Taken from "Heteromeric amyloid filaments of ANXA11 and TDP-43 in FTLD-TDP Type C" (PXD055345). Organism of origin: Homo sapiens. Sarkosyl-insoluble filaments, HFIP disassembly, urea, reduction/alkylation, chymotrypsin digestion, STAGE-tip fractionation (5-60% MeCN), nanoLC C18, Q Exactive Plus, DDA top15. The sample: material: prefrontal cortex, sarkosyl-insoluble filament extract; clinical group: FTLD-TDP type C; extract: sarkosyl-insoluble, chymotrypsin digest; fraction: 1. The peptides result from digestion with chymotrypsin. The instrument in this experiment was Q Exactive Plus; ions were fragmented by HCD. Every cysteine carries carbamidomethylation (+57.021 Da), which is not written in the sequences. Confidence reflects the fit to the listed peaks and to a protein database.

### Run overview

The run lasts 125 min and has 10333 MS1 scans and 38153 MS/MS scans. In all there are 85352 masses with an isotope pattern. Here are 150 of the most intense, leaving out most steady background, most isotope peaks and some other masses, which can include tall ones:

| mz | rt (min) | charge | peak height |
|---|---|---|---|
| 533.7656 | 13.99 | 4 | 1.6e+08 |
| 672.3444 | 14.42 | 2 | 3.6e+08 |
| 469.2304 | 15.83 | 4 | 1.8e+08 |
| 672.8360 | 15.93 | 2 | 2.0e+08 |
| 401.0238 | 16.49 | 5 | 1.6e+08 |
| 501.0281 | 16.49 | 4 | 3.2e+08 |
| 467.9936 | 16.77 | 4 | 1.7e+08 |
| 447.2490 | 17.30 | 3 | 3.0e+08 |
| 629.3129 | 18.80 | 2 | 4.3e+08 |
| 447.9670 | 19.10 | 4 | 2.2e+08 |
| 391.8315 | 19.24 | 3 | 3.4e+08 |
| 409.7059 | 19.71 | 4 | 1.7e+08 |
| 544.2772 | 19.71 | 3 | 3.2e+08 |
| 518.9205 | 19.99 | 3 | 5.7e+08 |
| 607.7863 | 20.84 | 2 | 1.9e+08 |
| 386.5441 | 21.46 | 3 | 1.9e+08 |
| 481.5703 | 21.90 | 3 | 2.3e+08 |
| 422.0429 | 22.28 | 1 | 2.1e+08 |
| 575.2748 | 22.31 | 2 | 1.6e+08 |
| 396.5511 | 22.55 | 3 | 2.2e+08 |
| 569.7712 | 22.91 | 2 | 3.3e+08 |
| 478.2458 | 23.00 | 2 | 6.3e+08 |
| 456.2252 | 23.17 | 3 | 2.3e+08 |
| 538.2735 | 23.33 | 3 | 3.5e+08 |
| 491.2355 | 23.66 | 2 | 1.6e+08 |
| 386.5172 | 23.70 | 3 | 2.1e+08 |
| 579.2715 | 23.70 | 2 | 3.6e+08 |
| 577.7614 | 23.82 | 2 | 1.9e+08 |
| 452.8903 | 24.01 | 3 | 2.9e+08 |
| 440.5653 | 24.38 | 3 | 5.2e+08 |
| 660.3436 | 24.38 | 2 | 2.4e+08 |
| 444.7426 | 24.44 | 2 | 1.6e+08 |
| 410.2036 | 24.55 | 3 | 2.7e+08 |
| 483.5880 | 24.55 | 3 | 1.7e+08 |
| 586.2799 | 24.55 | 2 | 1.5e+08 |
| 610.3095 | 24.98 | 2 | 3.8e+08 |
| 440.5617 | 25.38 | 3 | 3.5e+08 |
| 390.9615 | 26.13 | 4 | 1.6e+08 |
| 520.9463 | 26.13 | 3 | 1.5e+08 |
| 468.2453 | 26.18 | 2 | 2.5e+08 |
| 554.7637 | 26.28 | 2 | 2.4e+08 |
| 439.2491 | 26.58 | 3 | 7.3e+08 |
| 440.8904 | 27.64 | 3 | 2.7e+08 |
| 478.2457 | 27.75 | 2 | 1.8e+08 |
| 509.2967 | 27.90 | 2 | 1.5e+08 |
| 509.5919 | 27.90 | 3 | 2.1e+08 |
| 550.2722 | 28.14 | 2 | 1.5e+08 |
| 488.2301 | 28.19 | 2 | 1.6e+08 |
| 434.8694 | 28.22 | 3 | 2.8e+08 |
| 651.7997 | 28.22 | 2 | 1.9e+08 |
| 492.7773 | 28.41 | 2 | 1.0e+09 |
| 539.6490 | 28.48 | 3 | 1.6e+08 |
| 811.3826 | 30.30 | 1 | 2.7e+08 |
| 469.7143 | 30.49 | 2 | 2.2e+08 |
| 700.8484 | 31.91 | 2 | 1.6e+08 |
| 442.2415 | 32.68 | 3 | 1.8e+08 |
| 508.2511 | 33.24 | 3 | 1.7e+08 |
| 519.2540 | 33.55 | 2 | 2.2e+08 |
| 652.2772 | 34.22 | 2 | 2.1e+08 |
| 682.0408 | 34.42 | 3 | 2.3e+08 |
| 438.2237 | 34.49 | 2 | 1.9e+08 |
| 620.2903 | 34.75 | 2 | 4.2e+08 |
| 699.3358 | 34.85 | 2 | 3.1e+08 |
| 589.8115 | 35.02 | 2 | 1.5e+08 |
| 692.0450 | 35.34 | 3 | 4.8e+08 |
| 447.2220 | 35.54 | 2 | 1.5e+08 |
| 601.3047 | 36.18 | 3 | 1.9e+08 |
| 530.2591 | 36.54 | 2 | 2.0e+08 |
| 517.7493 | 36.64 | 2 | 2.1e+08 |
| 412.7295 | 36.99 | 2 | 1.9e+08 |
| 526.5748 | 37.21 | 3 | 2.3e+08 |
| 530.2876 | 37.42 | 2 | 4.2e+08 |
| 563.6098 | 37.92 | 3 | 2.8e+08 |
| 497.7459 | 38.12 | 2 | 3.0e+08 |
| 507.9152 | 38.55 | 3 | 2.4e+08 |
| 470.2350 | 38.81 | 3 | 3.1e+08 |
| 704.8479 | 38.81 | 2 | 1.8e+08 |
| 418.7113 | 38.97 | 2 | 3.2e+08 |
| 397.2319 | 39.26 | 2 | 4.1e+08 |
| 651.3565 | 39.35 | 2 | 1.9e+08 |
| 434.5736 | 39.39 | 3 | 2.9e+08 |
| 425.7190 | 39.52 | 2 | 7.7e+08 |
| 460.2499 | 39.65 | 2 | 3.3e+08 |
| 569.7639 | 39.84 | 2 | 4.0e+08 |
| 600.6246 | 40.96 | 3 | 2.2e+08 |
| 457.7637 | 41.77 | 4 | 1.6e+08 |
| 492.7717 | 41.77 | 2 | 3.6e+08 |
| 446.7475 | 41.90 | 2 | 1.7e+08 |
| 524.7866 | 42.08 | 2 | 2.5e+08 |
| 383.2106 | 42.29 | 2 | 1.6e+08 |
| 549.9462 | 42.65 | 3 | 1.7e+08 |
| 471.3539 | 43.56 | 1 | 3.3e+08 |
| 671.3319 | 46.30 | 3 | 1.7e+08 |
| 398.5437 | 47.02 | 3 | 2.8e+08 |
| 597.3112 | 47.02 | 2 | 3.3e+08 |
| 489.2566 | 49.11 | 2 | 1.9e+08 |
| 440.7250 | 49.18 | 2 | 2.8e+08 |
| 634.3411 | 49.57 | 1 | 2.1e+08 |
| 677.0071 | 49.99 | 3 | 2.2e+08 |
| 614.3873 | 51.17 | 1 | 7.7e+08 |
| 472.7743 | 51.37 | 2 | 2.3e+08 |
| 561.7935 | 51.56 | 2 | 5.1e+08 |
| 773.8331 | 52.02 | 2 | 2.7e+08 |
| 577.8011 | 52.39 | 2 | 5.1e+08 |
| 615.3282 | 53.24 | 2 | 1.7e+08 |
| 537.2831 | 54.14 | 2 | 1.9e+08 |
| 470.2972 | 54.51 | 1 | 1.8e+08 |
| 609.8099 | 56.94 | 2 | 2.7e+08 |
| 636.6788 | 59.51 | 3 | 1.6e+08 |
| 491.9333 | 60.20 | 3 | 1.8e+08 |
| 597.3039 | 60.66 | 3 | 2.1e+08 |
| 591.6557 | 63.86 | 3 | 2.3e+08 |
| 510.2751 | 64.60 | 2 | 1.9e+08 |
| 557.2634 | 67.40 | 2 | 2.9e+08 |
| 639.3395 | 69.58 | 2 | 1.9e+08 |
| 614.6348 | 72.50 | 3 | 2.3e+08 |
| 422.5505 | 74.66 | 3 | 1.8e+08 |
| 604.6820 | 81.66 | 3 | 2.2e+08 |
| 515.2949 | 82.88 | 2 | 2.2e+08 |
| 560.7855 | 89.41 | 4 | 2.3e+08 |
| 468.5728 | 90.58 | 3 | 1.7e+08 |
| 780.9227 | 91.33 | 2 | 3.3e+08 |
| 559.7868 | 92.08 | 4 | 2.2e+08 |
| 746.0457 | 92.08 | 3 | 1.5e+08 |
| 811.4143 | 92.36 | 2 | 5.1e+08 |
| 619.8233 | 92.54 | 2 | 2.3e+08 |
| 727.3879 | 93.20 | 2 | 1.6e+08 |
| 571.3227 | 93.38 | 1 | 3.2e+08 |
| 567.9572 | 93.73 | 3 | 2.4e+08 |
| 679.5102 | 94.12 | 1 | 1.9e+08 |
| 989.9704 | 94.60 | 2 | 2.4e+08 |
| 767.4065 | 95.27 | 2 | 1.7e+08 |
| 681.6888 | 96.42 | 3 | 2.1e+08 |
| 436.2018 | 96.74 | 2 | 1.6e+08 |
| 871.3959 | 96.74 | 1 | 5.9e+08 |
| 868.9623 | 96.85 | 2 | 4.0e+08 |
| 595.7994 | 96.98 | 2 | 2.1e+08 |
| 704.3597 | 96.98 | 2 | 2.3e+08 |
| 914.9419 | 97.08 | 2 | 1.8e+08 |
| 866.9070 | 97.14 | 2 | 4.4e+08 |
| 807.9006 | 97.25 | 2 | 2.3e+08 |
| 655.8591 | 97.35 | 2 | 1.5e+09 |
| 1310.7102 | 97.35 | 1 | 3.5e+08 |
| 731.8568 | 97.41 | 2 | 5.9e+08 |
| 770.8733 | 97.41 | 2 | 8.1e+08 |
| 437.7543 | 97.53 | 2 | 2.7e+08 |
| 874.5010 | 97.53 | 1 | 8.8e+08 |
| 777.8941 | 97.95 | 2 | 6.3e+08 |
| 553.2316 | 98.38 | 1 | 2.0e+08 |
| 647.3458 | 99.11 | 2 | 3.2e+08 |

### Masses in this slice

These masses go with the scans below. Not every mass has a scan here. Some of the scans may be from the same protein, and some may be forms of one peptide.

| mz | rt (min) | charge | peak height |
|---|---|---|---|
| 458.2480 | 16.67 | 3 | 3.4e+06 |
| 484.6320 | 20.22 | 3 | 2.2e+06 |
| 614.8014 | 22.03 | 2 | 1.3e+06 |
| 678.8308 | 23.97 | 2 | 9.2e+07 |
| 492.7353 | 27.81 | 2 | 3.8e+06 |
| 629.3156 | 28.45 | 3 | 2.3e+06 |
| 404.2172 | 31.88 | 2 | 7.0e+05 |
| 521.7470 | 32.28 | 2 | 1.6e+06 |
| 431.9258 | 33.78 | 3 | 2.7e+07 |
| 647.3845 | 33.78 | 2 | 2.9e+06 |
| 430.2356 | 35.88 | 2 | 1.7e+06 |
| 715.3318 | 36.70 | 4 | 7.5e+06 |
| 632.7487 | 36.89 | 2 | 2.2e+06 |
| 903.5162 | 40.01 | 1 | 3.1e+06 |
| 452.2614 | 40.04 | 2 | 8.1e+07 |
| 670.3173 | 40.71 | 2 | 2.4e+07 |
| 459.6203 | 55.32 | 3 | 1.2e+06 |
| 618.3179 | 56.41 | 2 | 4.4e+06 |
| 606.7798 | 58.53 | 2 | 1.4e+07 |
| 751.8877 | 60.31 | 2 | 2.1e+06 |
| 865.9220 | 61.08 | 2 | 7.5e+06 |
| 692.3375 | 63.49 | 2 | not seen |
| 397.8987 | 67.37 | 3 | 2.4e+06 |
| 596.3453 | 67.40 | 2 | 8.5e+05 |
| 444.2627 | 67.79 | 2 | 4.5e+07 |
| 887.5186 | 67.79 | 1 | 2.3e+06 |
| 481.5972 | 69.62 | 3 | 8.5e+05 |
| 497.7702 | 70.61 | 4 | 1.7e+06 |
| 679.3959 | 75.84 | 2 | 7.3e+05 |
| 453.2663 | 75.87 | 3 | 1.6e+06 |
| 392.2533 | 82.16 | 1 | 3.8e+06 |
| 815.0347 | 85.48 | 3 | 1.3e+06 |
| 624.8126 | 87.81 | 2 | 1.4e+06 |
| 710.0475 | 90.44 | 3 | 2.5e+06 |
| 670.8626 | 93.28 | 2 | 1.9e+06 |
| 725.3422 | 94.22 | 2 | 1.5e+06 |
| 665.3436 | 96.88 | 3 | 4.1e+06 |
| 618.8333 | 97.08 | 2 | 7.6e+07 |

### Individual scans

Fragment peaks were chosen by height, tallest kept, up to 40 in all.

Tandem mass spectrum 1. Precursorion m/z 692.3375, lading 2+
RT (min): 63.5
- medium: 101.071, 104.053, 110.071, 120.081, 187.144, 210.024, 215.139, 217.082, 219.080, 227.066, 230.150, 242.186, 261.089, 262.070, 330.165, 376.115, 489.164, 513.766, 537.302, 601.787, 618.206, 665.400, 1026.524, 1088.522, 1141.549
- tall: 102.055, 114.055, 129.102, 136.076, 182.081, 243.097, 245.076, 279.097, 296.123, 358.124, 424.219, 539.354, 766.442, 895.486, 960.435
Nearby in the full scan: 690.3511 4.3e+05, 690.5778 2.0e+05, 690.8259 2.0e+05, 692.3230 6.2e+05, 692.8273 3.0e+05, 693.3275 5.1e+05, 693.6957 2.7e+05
Proposed sequence: no confident match

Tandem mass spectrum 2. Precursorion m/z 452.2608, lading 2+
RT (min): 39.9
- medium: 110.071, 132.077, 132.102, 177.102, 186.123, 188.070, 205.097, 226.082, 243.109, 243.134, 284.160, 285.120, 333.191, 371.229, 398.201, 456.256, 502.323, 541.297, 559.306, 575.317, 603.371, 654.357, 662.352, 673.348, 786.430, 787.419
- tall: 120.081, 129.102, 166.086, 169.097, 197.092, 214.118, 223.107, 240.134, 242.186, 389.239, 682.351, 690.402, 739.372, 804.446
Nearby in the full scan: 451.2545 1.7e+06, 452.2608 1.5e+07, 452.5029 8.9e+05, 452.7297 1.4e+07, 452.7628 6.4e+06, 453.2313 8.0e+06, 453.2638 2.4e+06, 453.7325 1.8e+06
Proposed sequence: VNSTLKEL
How sure: 0.99
From: Reticulon-1 (RTN1, Q16799)
Fragment matches:
mz,ion
132.102,y1
186.123,a2
197.092,b2-NH3
214.118,b2
243.134,y2-H2O
371.229,y3-H2O
389.239,y3
502.323,y4
603.371,y5
690.402,y6
786.430,y7-H2O
787.419,y7-NH3
804.446,y7

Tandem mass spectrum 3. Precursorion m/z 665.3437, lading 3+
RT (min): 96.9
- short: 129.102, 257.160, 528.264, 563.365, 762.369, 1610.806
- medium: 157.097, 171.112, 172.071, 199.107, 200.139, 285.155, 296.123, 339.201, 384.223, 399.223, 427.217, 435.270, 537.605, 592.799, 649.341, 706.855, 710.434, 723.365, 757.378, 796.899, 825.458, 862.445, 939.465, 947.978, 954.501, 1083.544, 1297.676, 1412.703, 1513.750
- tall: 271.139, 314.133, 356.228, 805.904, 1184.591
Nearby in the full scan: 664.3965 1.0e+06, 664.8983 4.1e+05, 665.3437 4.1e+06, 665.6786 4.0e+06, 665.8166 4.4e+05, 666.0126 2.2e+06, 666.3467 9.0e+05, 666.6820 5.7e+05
Proposed sequence: VGNLPTDITEEDFKRLF
How sure: 0.99
From: Paraspeckle component 1 (PSPC1, Q8WXF1)
Fragment matches:
mz,ion
129.102,a2
157.097,b2
171.112,int(PT-CO)
172.071,int(GN)
199.107,int(PT)
271.139,b3
285.155,int(GNL)
296.123,int(PTD-H2O)
314.133,int(PTD)
356.228,a4
384.223,b4
427.217,int(LPTD)
435.270,y3
528.264,int(PTDIT)
563.365,y4
592.799,y9 2+
649.341,y10 2+
706.855,y11 2+
710.434,y5
757.378,y12 2+
796.899,y13-H2O 2+
805.904,y13 2+
825.458,y6
862.445,y14 2+
939.465,y16-NH3 2+
947.978,y16 2+
954.501,y7
1083.544,y8
1184.591,y9
1297.676,y10
1412.703,y11
1513.750,y12
1610.806,y13

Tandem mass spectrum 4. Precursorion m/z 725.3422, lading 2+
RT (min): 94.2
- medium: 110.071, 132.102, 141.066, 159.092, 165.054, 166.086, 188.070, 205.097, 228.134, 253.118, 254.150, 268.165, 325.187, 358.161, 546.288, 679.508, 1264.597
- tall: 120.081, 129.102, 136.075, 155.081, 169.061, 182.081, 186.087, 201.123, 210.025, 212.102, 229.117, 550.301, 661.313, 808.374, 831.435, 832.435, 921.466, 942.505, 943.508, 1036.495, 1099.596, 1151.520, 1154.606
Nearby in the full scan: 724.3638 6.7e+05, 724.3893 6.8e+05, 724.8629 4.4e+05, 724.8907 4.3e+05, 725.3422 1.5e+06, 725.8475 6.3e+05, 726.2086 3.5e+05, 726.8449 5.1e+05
Proposed sequence: ANIDDLFDREEL
How sure: 0.99
From: Glycogenin-1 (GYG1, P46976)
Fragment matches:
mz,ion
120.081,Imm-F
132.102,y1
169.061,b2-NH3
186.087,b2
546.288,y4
661.313,y5
808.374,y6
921.466,y7
1036.495,y8
1151.520,y9
1264.597,y10

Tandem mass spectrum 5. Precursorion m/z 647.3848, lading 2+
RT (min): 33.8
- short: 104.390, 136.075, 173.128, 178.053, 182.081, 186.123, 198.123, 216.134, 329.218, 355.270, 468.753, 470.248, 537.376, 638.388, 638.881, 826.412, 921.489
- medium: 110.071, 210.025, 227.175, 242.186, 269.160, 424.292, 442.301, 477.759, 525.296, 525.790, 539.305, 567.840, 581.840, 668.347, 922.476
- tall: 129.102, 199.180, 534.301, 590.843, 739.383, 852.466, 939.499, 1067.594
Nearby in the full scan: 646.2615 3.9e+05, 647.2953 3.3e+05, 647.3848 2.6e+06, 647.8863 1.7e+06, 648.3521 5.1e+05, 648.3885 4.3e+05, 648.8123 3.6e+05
Proposed sequence: LIKSIAENRHL
How sure: 0.99
From: Thiol S-methyltransferase TMT1A (TMT1A, Q9H8H3)
Fragment matches:
mz,ion
110.071,Imm-H
198.123,int(KS-H2O)
199.180,a2
216.134,int(KS)
227.175,b2
242.186,int(IK)
269.160,y2
329.218,int(IKS)
355.270,b3
424.292,b4-H2O
442.301,b4
470.248,y8 2+
525.296,y9-H2O 2+
525.790,y9-NH3 2+
534.301,y9 2+
537.376,b5-H2O
539.305,y4
581.840,b10 2+
590.843,y10 2+
668.347,y5
739.383,y6
852.466,y7
921.489,y8-H2O
922.476,y8-NH3
939.499,y8
1067.594,y9

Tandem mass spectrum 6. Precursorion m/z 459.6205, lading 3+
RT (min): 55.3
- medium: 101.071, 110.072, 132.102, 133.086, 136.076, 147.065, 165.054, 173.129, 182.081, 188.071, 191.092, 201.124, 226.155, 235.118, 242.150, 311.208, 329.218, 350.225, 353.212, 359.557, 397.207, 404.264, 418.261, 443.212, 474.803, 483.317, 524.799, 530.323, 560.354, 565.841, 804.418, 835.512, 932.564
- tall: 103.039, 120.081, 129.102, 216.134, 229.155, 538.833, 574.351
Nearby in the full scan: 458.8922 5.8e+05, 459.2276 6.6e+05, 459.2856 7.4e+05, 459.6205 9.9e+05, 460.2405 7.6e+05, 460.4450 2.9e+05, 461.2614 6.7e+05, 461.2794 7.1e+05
Proposed sequence: SKLKLQHIQAPL as its M+1 isotope
How sure: 0.99
From: Thiol S-methyltransferase TMT1A (TMT1A, Q9H8H3)
Fragment matches:
mz,ion
101.071,Imm-Q
110.072,Imm-H
132.102,y1
216.134,b2
229.155,y2
242.150,int(LQ)
311.208,b3-H2O
329.218,b3
418.261,b7 2+
474.803,b8 2+
530.323,b9-NH3 2+
538.833,b9 2+
565.841,b10-NH3 2+
574.351,b10 2+
835.512,b7

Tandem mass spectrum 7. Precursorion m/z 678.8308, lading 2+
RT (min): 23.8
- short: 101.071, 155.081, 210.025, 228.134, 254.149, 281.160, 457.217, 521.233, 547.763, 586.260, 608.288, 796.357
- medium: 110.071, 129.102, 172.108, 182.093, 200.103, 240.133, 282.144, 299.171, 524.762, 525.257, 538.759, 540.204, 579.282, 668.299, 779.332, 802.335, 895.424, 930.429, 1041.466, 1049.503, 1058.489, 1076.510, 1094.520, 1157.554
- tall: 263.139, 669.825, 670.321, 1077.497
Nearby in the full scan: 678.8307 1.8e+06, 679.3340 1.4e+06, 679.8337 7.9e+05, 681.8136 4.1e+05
Proposed sequence: QAVQKSEEGHPF
How sure: 0.65
Could also be: QAVQKTDEGHPF (prob. 0.20)
Fragment matches for the first candidate:
mz,ion
101.071,a1
110.071,Imm-H
172.108,a2
182.093,b2-H2O
200.103,b2
228.134,int(VQ)
263.139,y2
281.160,b3-H2O
282.144,b3-NH3
299.171,b3
457.217,y4
521.233,y9-NH3 2+
538.759,b10-H2O 2+
547.763,b10 2+
579.282,y10 2+
586.260,y5
669.825,parent-H2O 2+
670.321,parent-NH3 2+
802.335,y7
930.429,y8
1041.466,y9-NH3
1058.489,y9
1076.510,b10-H2O
1077.497,b10-NH3
1094.520,b10
1157.554,y10

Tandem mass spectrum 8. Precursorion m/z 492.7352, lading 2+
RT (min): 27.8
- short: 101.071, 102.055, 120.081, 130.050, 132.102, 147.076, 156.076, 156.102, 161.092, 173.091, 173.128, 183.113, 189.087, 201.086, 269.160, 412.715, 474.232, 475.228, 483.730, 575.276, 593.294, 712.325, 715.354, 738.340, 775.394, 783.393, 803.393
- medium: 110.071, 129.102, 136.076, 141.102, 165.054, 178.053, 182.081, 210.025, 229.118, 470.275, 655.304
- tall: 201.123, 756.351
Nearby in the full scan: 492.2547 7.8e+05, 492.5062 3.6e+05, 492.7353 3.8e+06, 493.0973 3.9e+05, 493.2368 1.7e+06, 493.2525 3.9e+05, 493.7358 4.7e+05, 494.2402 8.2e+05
Proposed sequence: DITSRETY
How sure: 0.90
From: Ras-related protein Rab-4B (RAB4B, P61018) (or a close relative)
Fragment matches:
mz,ion
102.055,Imm-E
136.076,Imm-Y
161.092,int(TS-CO)
182.081,y1
189.087,int(TS)
201.123,a2
229.118,b2
474.232,int(TSRE)
483.730,parent-H2O 2+
655.304,y5
738.340,y6-H2O
756.351,y6
775.394,a7
803.393,b7

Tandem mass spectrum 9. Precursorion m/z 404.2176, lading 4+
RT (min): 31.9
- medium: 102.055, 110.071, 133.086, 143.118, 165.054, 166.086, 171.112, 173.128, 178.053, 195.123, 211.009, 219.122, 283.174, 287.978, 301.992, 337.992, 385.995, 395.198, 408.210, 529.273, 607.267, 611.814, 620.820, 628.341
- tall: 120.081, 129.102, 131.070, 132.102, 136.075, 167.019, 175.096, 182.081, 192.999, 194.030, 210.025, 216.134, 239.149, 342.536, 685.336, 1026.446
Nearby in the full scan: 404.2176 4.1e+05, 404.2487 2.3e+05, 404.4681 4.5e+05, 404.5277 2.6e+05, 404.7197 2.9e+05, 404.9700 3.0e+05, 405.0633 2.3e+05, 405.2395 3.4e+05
Proposed sequence: unidentified

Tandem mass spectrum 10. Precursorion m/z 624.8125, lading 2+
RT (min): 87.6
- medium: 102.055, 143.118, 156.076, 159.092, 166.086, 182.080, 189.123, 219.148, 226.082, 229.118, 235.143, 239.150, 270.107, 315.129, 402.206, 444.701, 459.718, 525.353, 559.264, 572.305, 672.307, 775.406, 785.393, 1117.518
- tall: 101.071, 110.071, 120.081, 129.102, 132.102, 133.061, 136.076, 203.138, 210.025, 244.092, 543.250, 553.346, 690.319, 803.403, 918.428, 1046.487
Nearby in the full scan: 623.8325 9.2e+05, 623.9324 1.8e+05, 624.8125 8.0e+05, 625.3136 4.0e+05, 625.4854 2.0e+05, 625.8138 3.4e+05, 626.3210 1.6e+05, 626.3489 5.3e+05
Proposed sequence: ERAADFIDQAL
How sure: 0.99
From: Dual specificity protein phosphatase 3 (DUSP3, P51452)
Fragment matches:
mz,ion
101.071,Imm-Q
102.055,a1
120.081,Imm-F
132.102,y1
203.138,y2
229.118,int(ID)
244.092,int(DQ)
315.129,int(DQA)
402.206,b7 2+
459.718,b8 2+
543.250,b5
559.264,b10 2+
672.307,b6-H2O
690.319,b6
775.406,a7
785.393,b7-H2O
803.403,b7
918.428,b8
1046.487,b9
1117.518,b10

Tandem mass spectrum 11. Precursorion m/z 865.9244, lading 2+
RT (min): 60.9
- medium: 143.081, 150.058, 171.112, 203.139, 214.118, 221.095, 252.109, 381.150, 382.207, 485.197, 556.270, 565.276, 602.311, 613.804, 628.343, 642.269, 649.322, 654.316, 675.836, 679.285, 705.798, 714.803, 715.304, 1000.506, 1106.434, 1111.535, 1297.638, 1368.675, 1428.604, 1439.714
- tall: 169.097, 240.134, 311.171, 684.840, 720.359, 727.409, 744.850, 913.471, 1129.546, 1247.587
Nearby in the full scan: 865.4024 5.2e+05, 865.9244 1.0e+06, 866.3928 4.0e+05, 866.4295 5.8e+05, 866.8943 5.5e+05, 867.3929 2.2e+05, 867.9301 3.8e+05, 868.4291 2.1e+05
Proposed sequence: RALESAVGESEPAAAAAM
How sure: 0.99
From: Paraspeckle component 1 (PSPC1, Q8WXF1)
Fragment matches:
mz,ion
143.081,int(AA)
150.058,y1
169.097,int(PA)
171.112,int(AV)
214.118,int(AAA)
221.095,y2
240.134,int(PAA)
311.171,int(PAAA)
382.207,int(PAAAA)
556.270,b11-H2O 2+
565.276,b11 2+
613.804,b12 2+
628.343,b6
649.322,b13 2+
675.836,b14-H2O 2+
684.840,b14 2+
720.359,b15 2+
727.409,b7
913.471,b9
1000.506,b10
1111.535,b11-H2O
1129.546,b11
1297.638,b13
1368.675,b14
1439.714,b15

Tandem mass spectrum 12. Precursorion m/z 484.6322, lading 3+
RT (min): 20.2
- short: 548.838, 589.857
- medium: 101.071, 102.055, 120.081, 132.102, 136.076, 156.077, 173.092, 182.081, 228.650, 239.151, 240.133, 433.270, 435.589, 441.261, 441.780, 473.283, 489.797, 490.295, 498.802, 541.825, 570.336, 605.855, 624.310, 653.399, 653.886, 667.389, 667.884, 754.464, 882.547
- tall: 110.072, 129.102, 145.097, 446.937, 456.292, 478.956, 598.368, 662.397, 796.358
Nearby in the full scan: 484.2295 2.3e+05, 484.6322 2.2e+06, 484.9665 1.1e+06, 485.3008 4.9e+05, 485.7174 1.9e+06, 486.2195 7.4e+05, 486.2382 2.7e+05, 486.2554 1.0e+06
Proposed sequence: KQVRIEKNPARL
How sure: 0.99
From: Paraspeckle component 1 (PSPC1, Q8WXF1)
Fragment matches:
mz,ion
101.071,Imm-Q
102.055,Imm-E
120.081,b2-H2O 2+
132.102,y1
228.650,y4 2+
239.151,b2-H2O
240.133,b2-NH3
433.270,b7-NH3 2+
441.780,b7 2+
456.292,y4
478.956,parent-NH3 3+
489.797,b8-H2O 2+
498.802,b8 2+
548.838,y9 2+
570.336,y5
589.857,y10-NH3 2+
598.368,y10 2+
653.886,y11-NH3 2+
662.397,y11 2+
754.464,b6
882.547,b7

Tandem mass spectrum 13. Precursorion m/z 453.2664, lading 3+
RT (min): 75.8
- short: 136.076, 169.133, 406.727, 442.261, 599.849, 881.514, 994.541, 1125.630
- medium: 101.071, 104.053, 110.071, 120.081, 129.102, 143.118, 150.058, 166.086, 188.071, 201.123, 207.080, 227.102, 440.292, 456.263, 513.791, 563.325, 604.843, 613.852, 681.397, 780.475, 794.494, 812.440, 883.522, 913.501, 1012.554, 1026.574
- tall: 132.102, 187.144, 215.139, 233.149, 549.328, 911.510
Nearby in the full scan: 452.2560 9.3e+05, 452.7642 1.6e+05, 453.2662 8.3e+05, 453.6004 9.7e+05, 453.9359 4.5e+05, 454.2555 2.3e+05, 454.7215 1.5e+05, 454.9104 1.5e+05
Proposed sequence: TLMKRPELGVTL
How sure: 0.90
From: Glycogenin-1 (GYG1, P46976)
Fragment matches:
mz,ion
104.053,Imm-M
132.102,y1
187.144,a2
201.123,int(VT)
215.139,b2
227.102,int(PE)
233.149,y2
456.263,b4-H2O
513.791,b9 2+
563.325,b10 2+
604.843,b11-H2O 2+
613.852,b11 2+
1026.574,b9

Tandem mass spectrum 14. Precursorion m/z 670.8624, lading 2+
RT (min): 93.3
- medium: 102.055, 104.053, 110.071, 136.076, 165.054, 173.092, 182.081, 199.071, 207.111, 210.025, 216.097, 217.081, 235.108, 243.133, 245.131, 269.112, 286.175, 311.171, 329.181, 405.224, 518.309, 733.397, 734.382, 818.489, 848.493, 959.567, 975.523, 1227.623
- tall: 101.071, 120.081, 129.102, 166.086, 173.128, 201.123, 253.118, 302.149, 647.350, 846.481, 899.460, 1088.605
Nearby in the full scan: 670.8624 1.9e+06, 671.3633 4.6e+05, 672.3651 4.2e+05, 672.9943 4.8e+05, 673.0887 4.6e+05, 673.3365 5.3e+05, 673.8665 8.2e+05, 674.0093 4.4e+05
Proposed sequence: LSQLPHGLIESF
How sure: 0.99
From: Putative GTP-binding protein 6 (GTPBP6, O43824)
Fragment matches:
mz,ion
101.071,Imm-Q
102.055,Imm-E
110.071,Imm-H
120.081,Imm-F
166.086,y1
173.128,a2
199.071,int(ES-H2O)
201.123,b2
216.097,int(SQ)
217.081,int(ES)
235.108,y2-H2O
243.133,int(IE)
253.118,y2
311.171,b3-H2O
329.181,b3
405.224,int(LPHG)
518.309,int(PHGLI)
647.350,int(PHGLIE)
733.397,b7
818.489,a8
846.481,b8
899.460,y8
959.567,b9
1088.605,b10
1227.623,y11

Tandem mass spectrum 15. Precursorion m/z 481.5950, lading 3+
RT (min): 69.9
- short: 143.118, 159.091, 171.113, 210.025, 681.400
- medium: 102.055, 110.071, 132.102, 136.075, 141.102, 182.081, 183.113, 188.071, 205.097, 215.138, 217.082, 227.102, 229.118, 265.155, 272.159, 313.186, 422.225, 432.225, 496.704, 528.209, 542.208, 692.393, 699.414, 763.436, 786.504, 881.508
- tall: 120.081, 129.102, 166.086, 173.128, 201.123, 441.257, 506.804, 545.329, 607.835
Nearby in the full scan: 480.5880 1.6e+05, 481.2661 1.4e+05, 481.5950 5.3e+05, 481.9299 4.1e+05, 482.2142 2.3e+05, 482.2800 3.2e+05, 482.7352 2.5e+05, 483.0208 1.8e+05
Proposed sequence: DLSDPEKEKVGIL
How sure: 0.90
From: Trafficking protein particle complex subunit 11 (TRAPPC11, Q7Z392)
Fragment matches:
mz,ion
102.055,Imm-E
132.102,y1
201.123,a2
229.118,b2
506.804,y9 2+
607.835,y11 2+
786.504,y7

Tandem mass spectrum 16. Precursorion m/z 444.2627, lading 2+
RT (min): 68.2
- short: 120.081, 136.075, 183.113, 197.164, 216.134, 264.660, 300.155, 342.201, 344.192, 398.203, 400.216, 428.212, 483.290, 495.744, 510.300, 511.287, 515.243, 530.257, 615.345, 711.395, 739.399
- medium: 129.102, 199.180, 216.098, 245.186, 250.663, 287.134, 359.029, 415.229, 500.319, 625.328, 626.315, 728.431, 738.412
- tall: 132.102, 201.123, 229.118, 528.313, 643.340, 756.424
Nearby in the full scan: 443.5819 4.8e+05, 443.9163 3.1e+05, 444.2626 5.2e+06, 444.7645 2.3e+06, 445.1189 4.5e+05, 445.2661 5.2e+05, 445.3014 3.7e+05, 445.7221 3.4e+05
Proposed sequence: KSQAIDLL
How sure: 0.99
From: a variant or close relative of Reticulon-1 (RTN1, Q16799)
Fragment matches:
mz,ion
132.102,y1
201.123,int(ID-CO)
216.098,int(SQ)
216.134,b2
229.118,int(ID)
245.186,y2
264.660,b5 2+
287.134,int(SQA)
300.155,int(AID)
342.201,y3-H2O
344.192,b3
398.203,b4-NH3
400.216,int(SQAI)
415.229,b4
428.212,int(QAID)
500.319,a5
510.300,b5-H2O
511.287,b5-NH3
528.313,b5
615.345,a6
625.328,b6-H2O
626.315,b6-NH3
643.340,b6
728.431,a7
738.412,b7-H2O
739.399,b7-NH3
756.424,b7

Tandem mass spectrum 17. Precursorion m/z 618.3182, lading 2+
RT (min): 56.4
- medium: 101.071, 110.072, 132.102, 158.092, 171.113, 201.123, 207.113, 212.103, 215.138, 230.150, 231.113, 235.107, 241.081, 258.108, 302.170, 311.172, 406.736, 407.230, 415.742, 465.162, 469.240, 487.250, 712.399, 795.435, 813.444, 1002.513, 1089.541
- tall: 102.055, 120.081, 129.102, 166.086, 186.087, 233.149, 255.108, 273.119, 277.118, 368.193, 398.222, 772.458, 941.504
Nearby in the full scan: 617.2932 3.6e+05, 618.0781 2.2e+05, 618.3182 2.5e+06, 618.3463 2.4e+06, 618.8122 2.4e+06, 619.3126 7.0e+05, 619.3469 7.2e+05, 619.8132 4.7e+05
Proposed sequence: LGIKANDTQEF
How sure: 0.99
From: Dual specificity protein phosphatase 3 (DUSP3, P51452)
Fragment matches:
mz,ion
101.071,Imm-Q
102.055,Imm-E
120.081,Imm-F
166.086,y1
171.113,b2
277.118,y2-H2O
398.222,b8-H2O 2+
407.230,b8 2+
712.399,b7
795.435,b8-H2O
813.444,b8
941.504,b9

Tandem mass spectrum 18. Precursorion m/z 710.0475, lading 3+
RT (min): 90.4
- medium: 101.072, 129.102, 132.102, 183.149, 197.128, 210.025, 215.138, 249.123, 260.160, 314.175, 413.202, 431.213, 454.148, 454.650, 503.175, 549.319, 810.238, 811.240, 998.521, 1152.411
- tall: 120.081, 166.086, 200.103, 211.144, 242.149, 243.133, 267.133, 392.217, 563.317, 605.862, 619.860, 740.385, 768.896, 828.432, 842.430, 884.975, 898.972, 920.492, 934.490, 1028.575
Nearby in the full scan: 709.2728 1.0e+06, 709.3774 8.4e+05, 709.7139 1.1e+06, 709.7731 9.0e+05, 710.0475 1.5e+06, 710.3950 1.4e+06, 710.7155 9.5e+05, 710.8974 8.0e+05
Proposed sequence: SIVRQNREIGPNDGFLAQL as its M+1 isotope
How sure: 0.90
From: Dual specificity protein phosphatase 3 (DUSP3, P51452)
Fragment matches:
mz,ion
120.081,Imm-F
132.102,y1
200.103,int(AQ)
242.149,y2-H2O
243.133,y2-NH3
260.160,y2
740.385,b13 2+
768.896,b14 2+
842.430,b15 2+
898.972,b16 2+
934.490,b17 2+
998.521,b18 2+

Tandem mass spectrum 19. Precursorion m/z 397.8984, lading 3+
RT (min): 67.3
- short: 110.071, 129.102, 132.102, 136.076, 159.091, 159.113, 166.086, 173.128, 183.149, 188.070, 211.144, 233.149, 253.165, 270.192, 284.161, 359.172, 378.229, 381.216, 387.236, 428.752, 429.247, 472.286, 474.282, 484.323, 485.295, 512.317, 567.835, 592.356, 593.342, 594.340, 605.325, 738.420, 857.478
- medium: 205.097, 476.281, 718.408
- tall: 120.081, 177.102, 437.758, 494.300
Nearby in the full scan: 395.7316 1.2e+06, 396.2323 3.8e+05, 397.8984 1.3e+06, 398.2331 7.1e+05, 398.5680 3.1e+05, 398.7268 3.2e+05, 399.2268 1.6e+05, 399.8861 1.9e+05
Proposed sequence: GFIRLESRTL
How sure: 0.99
From: Paraspeckle component 1 (PSPC1, Q8WXF1)
Fragment matches:
mz,ion
120.081,Imm-F
132.102,y1
177.102,a2
205.097,b2
233.149,y2
270.192,int(IR)
428.752,y7-H2O 2+
429.247,y7-NH3 2+
437.758,y7 2+
474.282,b4
476.281,y4
485.295,y8-H2O 2+
494.300,y8 2+
512.317,int(IRLE)
567.835,y9 2+
605.325,y5
718.408,y6
857.478,y7-NH3

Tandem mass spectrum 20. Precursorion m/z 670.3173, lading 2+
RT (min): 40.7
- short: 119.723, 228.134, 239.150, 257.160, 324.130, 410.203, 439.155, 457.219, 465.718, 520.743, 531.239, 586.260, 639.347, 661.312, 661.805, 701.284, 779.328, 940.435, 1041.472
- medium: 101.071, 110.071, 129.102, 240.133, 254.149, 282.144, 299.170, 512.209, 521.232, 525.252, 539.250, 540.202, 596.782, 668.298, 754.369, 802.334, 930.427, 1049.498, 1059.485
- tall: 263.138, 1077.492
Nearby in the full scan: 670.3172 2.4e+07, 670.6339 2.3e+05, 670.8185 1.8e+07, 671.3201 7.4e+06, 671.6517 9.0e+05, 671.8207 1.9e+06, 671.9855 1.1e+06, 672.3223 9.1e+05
Proposed sequence: [-17.0265]-QAVQKTDEGHPF
How sure: 0.99
From: Reticulon-1 (RTN1, Q16799)
Fragment matches:
mz,ion
101.071,Imm-Q
110.071,Imm-H
228.134,int(VQ)
254.149,a3
257.160,int(QK)
263.138,y2
282.144,b3
299.170,int(AVQ)
324.130,int(EGH)
410.203,b4
439.155,int(DEGH)
457.219,y4
465.718,y8 2+
520.743,y9-H2O 2+
521.232,y9-NH3 2+
539.250,b10 2+
586.260,y5
639.347,b6
661.312,parent-H2O 2+
661.805,parent-NH3 2+
701.284,y6
754.369,b7
802.334,y7
930.427,y8
940.435,b9
1049.498,a10
1059.485,b10-H2O
1077.492,b10

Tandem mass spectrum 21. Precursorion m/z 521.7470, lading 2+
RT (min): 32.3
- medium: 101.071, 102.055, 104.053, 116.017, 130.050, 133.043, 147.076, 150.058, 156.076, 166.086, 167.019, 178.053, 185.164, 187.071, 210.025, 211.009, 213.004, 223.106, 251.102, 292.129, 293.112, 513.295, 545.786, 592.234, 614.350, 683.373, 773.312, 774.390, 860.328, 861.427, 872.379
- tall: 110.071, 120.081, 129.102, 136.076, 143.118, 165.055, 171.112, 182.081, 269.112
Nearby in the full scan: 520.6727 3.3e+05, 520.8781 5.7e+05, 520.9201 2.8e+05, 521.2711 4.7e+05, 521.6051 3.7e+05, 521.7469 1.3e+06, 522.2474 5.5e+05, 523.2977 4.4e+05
Proposed sequence: GLVKDTCSY
How sure: 0.99
From: Glycogenin-1 (GYG1, P46976)
Fragment matches:
mz,ion
133.043,Imm-C(cam)
136.076,Imm-Y
143.118,a2
171.112,b2
182.081,y1
251.102,y2-H2O
269.112,y2
614.350,b6
773.312,y6
872.379,y7

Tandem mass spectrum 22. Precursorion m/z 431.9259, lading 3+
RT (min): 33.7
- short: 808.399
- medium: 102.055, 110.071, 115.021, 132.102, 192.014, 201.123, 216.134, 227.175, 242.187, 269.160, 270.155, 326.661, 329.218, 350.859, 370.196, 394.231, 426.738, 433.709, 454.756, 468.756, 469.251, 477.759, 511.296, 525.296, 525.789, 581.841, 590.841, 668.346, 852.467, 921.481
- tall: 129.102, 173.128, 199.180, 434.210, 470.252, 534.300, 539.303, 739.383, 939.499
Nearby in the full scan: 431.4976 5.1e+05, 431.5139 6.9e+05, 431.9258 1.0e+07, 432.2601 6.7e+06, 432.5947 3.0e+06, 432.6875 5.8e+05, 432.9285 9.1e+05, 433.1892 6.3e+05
Same neutral mass as scan 5, in a different charge state and at about the same time. Recurring here: that scan's y4, y5, y6, y7, y8, y8 2+, y9 2+ and y10 2+.
Proposed sequence: LIKSIAENRHL
How sure: 0.99
From: Thiol S-methyltransferase TMT1A (TMT1A, Q9H8H3)
Fragment matches:
mz,ion
102.055,Imm-E
110.071,Imm-H
132.102,y1
173.128,int(SI-CO)
199.180,a2
201.123,int(SI)
216.134,int(KS)
227.175,b2
242.187,int(IK)
269.160,y2
270.155,y4 2+
329.218,int(IKS)
370.196,y6 2+
394.231,y10 3+
426.738,y7 2+
470.252,y8 2+
525.296,y9-H2O 2+
525.789,y9-NH3 2+
534.300,y9 2+
539.303,y4
581.841,b10 2+
590.841,y10 2+
668.346,y5
739.383,y6
852.467,y7
921.481,y8-H2O
939.499,y8

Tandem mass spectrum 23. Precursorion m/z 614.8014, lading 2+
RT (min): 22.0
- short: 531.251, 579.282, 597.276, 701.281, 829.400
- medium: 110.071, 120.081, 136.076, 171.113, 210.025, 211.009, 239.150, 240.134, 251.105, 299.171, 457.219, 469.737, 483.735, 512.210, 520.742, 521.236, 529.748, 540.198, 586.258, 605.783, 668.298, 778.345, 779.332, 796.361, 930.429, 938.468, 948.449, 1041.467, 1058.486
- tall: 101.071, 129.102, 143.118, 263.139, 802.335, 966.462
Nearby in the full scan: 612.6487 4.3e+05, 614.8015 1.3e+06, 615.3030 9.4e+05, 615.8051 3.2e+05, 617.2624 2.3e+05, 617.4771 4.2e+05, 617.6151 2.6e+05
Proposed sequence: AVQKSEEGHPF
How sure: 0.90
From: Reticulon-3 (RTN3, O95197)
Fragment matches:
mz,ion
101.071,Imm-Q
110.071,Imm-H
120.081,Imm-F
143.118,a2
171.113,b2
263.139,y2
299.171,b3
457.219,y4
483.735,b9 2+
520.742,y9-H2O 2+
521.236,y9-NH3 2+
529.748,y9 2+
579.282,y10 2+
586.258,y5
802.335,y7
829.400,b8
930.429,y8
938.468,a9
948.449,b9-H2O
966.462,b9
1041.467,y9-NH3
1058.486,y9

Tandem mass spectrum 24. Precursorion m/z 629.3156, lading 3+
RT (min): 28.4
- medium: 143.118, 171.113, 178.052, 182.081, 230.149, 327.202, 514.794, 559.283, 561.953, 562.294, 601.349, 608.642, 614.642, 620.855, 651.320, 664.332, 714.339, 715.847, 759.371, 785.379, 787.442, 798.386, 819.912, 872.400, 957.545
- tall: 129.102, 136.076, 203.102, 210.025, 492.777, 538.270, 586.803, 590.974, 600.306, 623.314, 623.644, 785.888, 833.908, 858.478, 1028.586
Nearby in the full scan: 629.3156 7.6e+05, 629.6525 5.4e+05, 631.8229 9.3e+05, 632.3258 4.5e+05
Proposed sequence: DAIREETGVRAEERAPS
How sure: 0.90
From: Reticulon-1 (RTN1, Q16799)
Fragment matches:
mz,ion
203.102,y2
559.283,y5
586.803,y11 2+
590.974,y16 3+
623.314,parent-H2O 3+
623.644,parent-NH3 3+
651.320,y12 2+
664.332,b12 2+
714.339,b6
715.847,y13 2+
785.379,y14-NH3 2+
798.386,b14-NH3 2+
833.908,b15-NH3 2+

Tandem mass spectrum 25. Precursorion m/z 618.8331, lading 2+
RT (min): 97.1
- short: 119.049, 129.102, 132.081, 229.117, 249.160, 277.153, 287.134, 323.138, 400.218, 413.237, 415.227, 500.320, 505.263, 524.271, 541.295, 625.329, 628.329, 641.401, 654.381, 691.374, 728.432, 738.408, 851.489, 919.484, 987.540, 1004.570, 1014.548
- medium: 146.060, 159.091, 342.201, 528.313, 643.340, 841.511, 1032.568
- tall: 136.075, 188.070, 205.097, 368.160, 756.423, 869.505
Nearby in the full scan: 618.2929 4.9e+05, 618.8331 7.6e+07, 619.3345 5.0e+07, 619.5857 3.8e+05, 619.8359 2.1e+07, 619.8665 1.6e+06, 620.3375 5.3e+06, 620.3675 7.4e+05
Against scan 16, the neutral mass is about 349.14 Da heavier. The peaks in common include that scan's b4, b5, b6 and b7.
Proposed sequence: KSQAIDLLYW
How sure: 0.99
From: a variant or close relative of Reticulon-1 (RTN1, Q16799)
Fragment matches:
mz,ion
136.075,Imm-Y
159.091,Imm-W
205.097,y1
229.117,int(ID)
249.160,int(LY-CO)
277.153,int(LY)
287.134,int(SQA)
342.201,int(IDL)
368.160,y2
400.218,int(SQAI)
413.237,int(AIDL)
415.227,b4
500.320,a5
505.263,int(DLLY)
528.313,b5
625.329,b6-H2O
643.340,b6
728.432,a7
738.408,b7-H2O
756.423,b7
841.511,a8
851.489,b8-H2O
869.505,b8
1004.570,a9
1032.568,b9

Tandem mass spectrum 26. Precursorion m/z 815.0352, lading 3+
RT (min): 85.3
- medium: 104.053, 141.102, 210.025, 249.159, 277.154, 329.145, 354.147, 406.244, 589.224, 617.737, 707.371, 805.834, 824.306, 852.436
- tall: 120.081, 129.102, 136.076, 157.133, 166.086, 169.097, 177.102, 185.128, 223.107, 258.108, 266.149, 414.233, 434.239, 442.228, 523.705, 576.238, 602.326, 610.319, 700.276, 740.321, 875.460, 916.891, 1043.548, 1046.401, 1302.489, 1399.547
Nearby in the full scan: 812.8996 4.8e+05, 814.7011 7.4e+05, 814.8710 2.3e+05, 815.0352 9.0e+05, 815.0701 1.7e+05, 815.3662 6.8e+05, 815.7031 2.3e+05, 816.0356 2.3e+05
Proposed sequence: ALAGEPAPPAPAPPEDHPDEEMGF as its M+1 isotope
How sure: 0.90
From: Paraspeckle component 1 (PSPC1, Q8WXF1)
Fragment matches:
mz,ion
104.053,Imm-M
120.081,Imm-F
141.102,int(PA-CO)
157.133,a2
166.086,y1
169.097,int(PA)
185.128,b2
223.107,y2
258.108,int(AGE)
266.149,int(PAP)
354.147,y3
414.233,a5
434.239,int(PAPPA)
442.228,b5
576.238,int(PPEDH)
610.319,b7
700.276,y12 2+
707.371,b8
824.306,y7
875.460,b10
916.891,y17 2+
1043.548,b12
1302.489,y11
1399.547,y12

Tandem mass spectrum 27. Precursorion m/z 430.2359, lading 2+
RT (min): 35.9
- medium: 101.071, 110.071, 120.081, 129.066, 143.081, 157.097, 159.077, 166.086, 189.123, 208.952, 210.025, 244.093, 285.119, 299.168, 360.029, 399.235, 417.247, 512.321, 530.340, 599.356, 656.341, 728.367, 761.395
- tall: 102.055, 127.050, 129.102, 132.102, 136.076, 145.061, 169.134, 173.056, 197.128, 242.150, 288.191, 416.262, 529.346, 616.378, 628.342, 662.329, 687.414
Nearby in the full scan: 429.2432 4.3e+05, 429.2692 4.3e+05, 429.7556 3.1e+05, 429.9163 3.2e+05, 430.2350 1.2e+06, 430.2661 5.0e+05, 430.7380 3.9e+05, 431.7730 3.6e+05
Proposed sequence: GDASLRQL
How sure: 0.99
From: Ras-related protein Rab-4B (RAB4B, P61018)
Fragment matches:
mz,ion
101.071,Imm-Q
132.102,y1
145.061,a2
159.077,int(AS)
173.056,b2
242.150,y2-H2O
244.093,b3
399.235,y3-NH3
416.262,y3
512.321,y4-NH3
529.346,y4
599.356,y5-NH3
616.378,y5
687.414,y6
728.367,b7

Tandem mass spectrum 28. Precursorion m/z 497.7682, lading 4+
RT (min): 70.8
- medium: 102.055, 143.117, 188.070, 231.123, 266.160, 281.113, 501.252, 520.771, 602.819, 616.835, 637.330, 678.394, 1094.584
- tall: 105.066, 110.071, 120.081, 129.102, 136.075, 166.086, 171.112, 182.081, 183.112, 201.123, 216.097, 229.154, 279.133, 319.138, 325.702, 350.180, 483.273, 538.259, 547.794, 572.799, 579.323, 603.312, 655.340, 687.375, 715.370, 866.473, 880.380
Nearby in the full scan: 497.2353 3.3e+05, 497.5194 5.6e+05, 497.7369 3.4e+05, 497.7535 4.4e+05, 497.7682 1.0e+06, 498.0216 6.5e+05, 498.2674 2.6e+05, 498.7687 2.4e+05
Proposed sequence: not identified

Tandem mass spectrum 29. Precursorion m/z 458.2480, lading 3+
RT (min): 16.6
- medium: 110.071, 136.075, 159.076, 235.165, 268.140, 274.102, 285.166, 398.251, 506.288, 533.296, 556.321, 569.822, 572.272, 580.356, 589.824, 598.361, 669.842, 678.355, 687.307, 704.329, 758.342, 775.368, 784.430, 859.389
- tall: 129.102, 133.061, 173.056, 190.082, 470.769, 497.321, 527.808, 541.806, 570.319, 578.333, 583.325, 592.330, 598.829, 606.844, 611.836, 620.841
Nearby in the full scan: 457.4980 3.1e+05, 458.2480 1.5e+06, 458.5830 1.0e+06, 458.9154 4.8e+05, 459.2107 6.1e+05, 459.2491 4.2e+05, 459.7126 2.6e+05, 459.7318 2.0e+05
Proposed sequence: QRIVTADRAATGN
How sure: 0.98
From: KH domain-containing RNA-binding protein QKI (QKI, Q96PU8)
Fragment matches:
mz,ion
133.061,y1
159.076,int(TG)
173.056,y2-NH3
190.082,y2
268.140,b2-NH3
274.102,y3-NH3
285.166,b2
398.251,b3
470.769,b8 2+
497.321,b4
506.288,b9 2+
533.296,b10-NH3 2+
541.806,b10 2+
572.272,y6-NH3
580.356,b5-H2O
583.325,b11-H2O 2+
592.330,b11 2+
598.361,b5
611.836,b12-H2O 2+
620.841,b12 2+
687.307,y7-NH3
704.329,y7
758.342,y8-NH3
775.368,y8
784.430,b7
859.389,y9-NH3

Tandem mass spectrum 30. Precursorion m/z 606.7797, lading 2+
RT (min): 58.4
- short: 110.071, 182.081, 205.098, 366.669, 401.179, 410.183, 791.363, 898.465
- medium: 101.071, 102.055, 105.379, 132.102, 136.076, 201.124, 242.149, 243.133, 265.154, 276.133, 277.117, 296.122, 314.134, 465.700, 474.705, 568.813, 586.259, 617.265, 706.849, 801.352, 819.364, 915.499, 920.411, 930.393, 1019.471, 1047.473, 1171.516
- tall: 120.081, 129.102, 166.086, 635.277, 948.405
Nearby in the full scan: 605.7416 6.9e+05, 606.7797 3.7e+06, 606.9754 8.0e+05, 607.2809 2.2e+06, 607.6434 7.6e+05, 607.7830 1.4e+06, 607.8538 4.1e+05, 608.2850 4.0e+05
Proposed sequence: ERYGEPSEVF
How sure: 0.99
From: Paraspeckle component 1 (PSPC1, Q8WXF1)
Fragment matches:
mz,ion
102.055,a1
120.081,Imm-F
136.076,Imm-Y
166.086,y1
265.154,y2
296.122,int(EPS-H2O)
314.134,int(EPS)
366.669,b6 2+
401.179,b7-H2O 2+
410.183,b7 2+
465.700,b8-H2O 2+
474.705,b8 2+
617.265,b5-H2O
635.277,b5
791.363,a7
801.352,b7-H2O
819.364,b7
920.411,a8
930.393,b8-H2O
948.405,b8
1019.471,a9
1047.473,b9

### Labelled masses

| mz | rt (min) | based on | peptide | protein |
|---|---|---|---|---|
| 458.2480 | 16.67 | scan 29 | QRIVTADRAATGN | QKI |
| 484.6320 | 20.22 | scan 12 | KQVRIEKNPARL | PSPC1 |
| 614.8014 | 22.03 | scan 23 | AVQKSEEGHPF | RTN3 |
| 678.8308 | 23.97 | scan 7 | QAVQKSEEGHPF (uncertain) | - |
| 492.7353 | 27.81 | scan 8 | DITSRETY | RAB4B (or a close relative) |
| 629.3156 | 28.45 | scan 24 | DAIREETGVRAEERAPS | RTN1 |
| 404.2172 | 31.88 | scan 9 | unknown | - |
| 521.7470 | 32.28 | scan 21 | GLVKDTCSY | GYG1 |
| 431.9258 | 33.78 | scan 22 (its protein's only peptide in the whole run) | LIKSIAENRHL | TMT1A (rests on one peptide) |
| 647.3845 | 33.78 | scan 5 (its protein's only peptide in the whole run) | LIKSIAENRHL | TMT1A (rests on one peptide) |
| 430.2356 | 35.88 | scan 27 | GDASLRQL | RAB4B |
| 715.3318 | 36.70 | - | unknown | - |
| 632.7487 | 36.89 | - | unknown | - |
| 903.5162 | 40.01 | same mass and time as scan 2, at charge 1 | VNSTLKEL | RTN1 |
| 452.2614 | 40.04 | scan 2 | VNSTLKEL | RTN1 |
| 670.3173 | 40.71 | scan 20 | [-17.0265]-QAVQKTDEGHPF | RTN1 |
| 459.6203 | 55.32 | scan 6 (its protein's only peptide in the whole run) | SKLKLQHIQAPL as its M+1 isotope | TMT1A (rests on one peptide) |
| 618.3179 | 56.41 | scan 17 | LGIKANDTQEF | DUSP3 |
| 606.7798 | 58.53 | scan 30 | ERYGEPSEVF | PSPC1 |
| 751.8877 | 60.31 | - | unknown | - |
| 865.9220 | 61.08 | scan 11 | RALESAVGESEPAAAAAM | PSPC1 |
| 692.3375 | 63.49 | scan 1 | unknown | - |
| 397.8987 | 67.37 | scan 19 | GFIRLESRTL | PSPC1 |
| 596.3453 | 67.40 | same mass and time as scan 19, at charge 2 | GFIRLESRTL | PSPC1 |
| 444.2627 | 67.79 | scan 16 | KSQAIDLL | a variant or close relative of RTN1 |
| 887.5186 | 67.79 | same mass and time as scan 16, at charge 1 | KSQAIDLL | a variant or close relative of RTN1 |
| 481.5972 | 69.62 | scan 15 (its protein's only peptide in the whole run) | DLSDPEKEKVGIL | TRAPPC11 (rests on one peptide) |
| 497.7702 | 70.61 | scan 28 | unknown | - |
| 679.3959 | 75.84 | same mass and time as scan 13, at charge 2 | TLMKRPELGVTL | GYG1 |
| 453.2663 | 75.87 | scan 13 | TLMKRPELGVTL | GYG1 |
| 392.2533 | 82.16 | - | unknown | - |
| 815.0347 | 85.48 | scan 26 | ALAGEPAPPAPAPPEDHPDEEMGF as its M+1 isotope | PSPC1 |
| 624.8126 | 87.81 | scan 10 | ERAADFIDQAL | DUSP3 |
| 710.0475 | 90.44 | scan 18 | SIVRQNREIGPNDGFLAQL as its M+1 isotope | DUSP3 |
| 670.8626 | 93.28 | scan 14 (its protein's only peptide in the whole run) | LSQLPHGLIESF | GTPBP6 (rests on one peptide) |
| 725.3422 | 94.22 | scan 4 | ANIDDLFDREEL | GYG1 |
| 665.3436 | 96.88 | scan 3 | VGNLPTDITEEDFKRLF | PSPC1 |
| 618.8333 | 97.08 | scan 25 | KSQAIDLLYW | a variant or close relative of RTN1 |

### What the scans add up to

- Scans 2, 16, 20, 24 and 25: 5 peptides of Reticulon-1 (RTN1, Q16799) or of its close relatives.
- Scans 3, 11, 12, 19, 26 and 30: 6 peptides of Paraspeckle component 1 (PSPC1, Q8WXF1). These scans cover residues 8-37, 40-63, 86-112 and 120-129 of its 523 residues.
- Scans 4, 13 and 21: 3 peptides of Glycogenin-1 (GYG1, P46976). These scans cover residues 73-84, 109-120 and 265-273 of its 350 residues.
- Scans 5, 6 and 22: 2 peptides of Thiol S-methyltransferase TMT1A (TMT1A, Q9H8H3). These scans cover residues 107-117 and 218-229 of its 244 residues.
- Scans 8 and 27: 2 peptides of Ras-related protein Rab-4B (RAB4B, P61018). These scans cover residues 89-96 and 190-197 of its 213 residues. 1 of the peptides could also come from a close relative.
- Scans 10, 17 and 18: 3 peptides of Dual specificity protein phosphatase 3 (DUSP3, P51452). These scans cover residues 86-96, 103-113 and 152-170 of its 185 residues.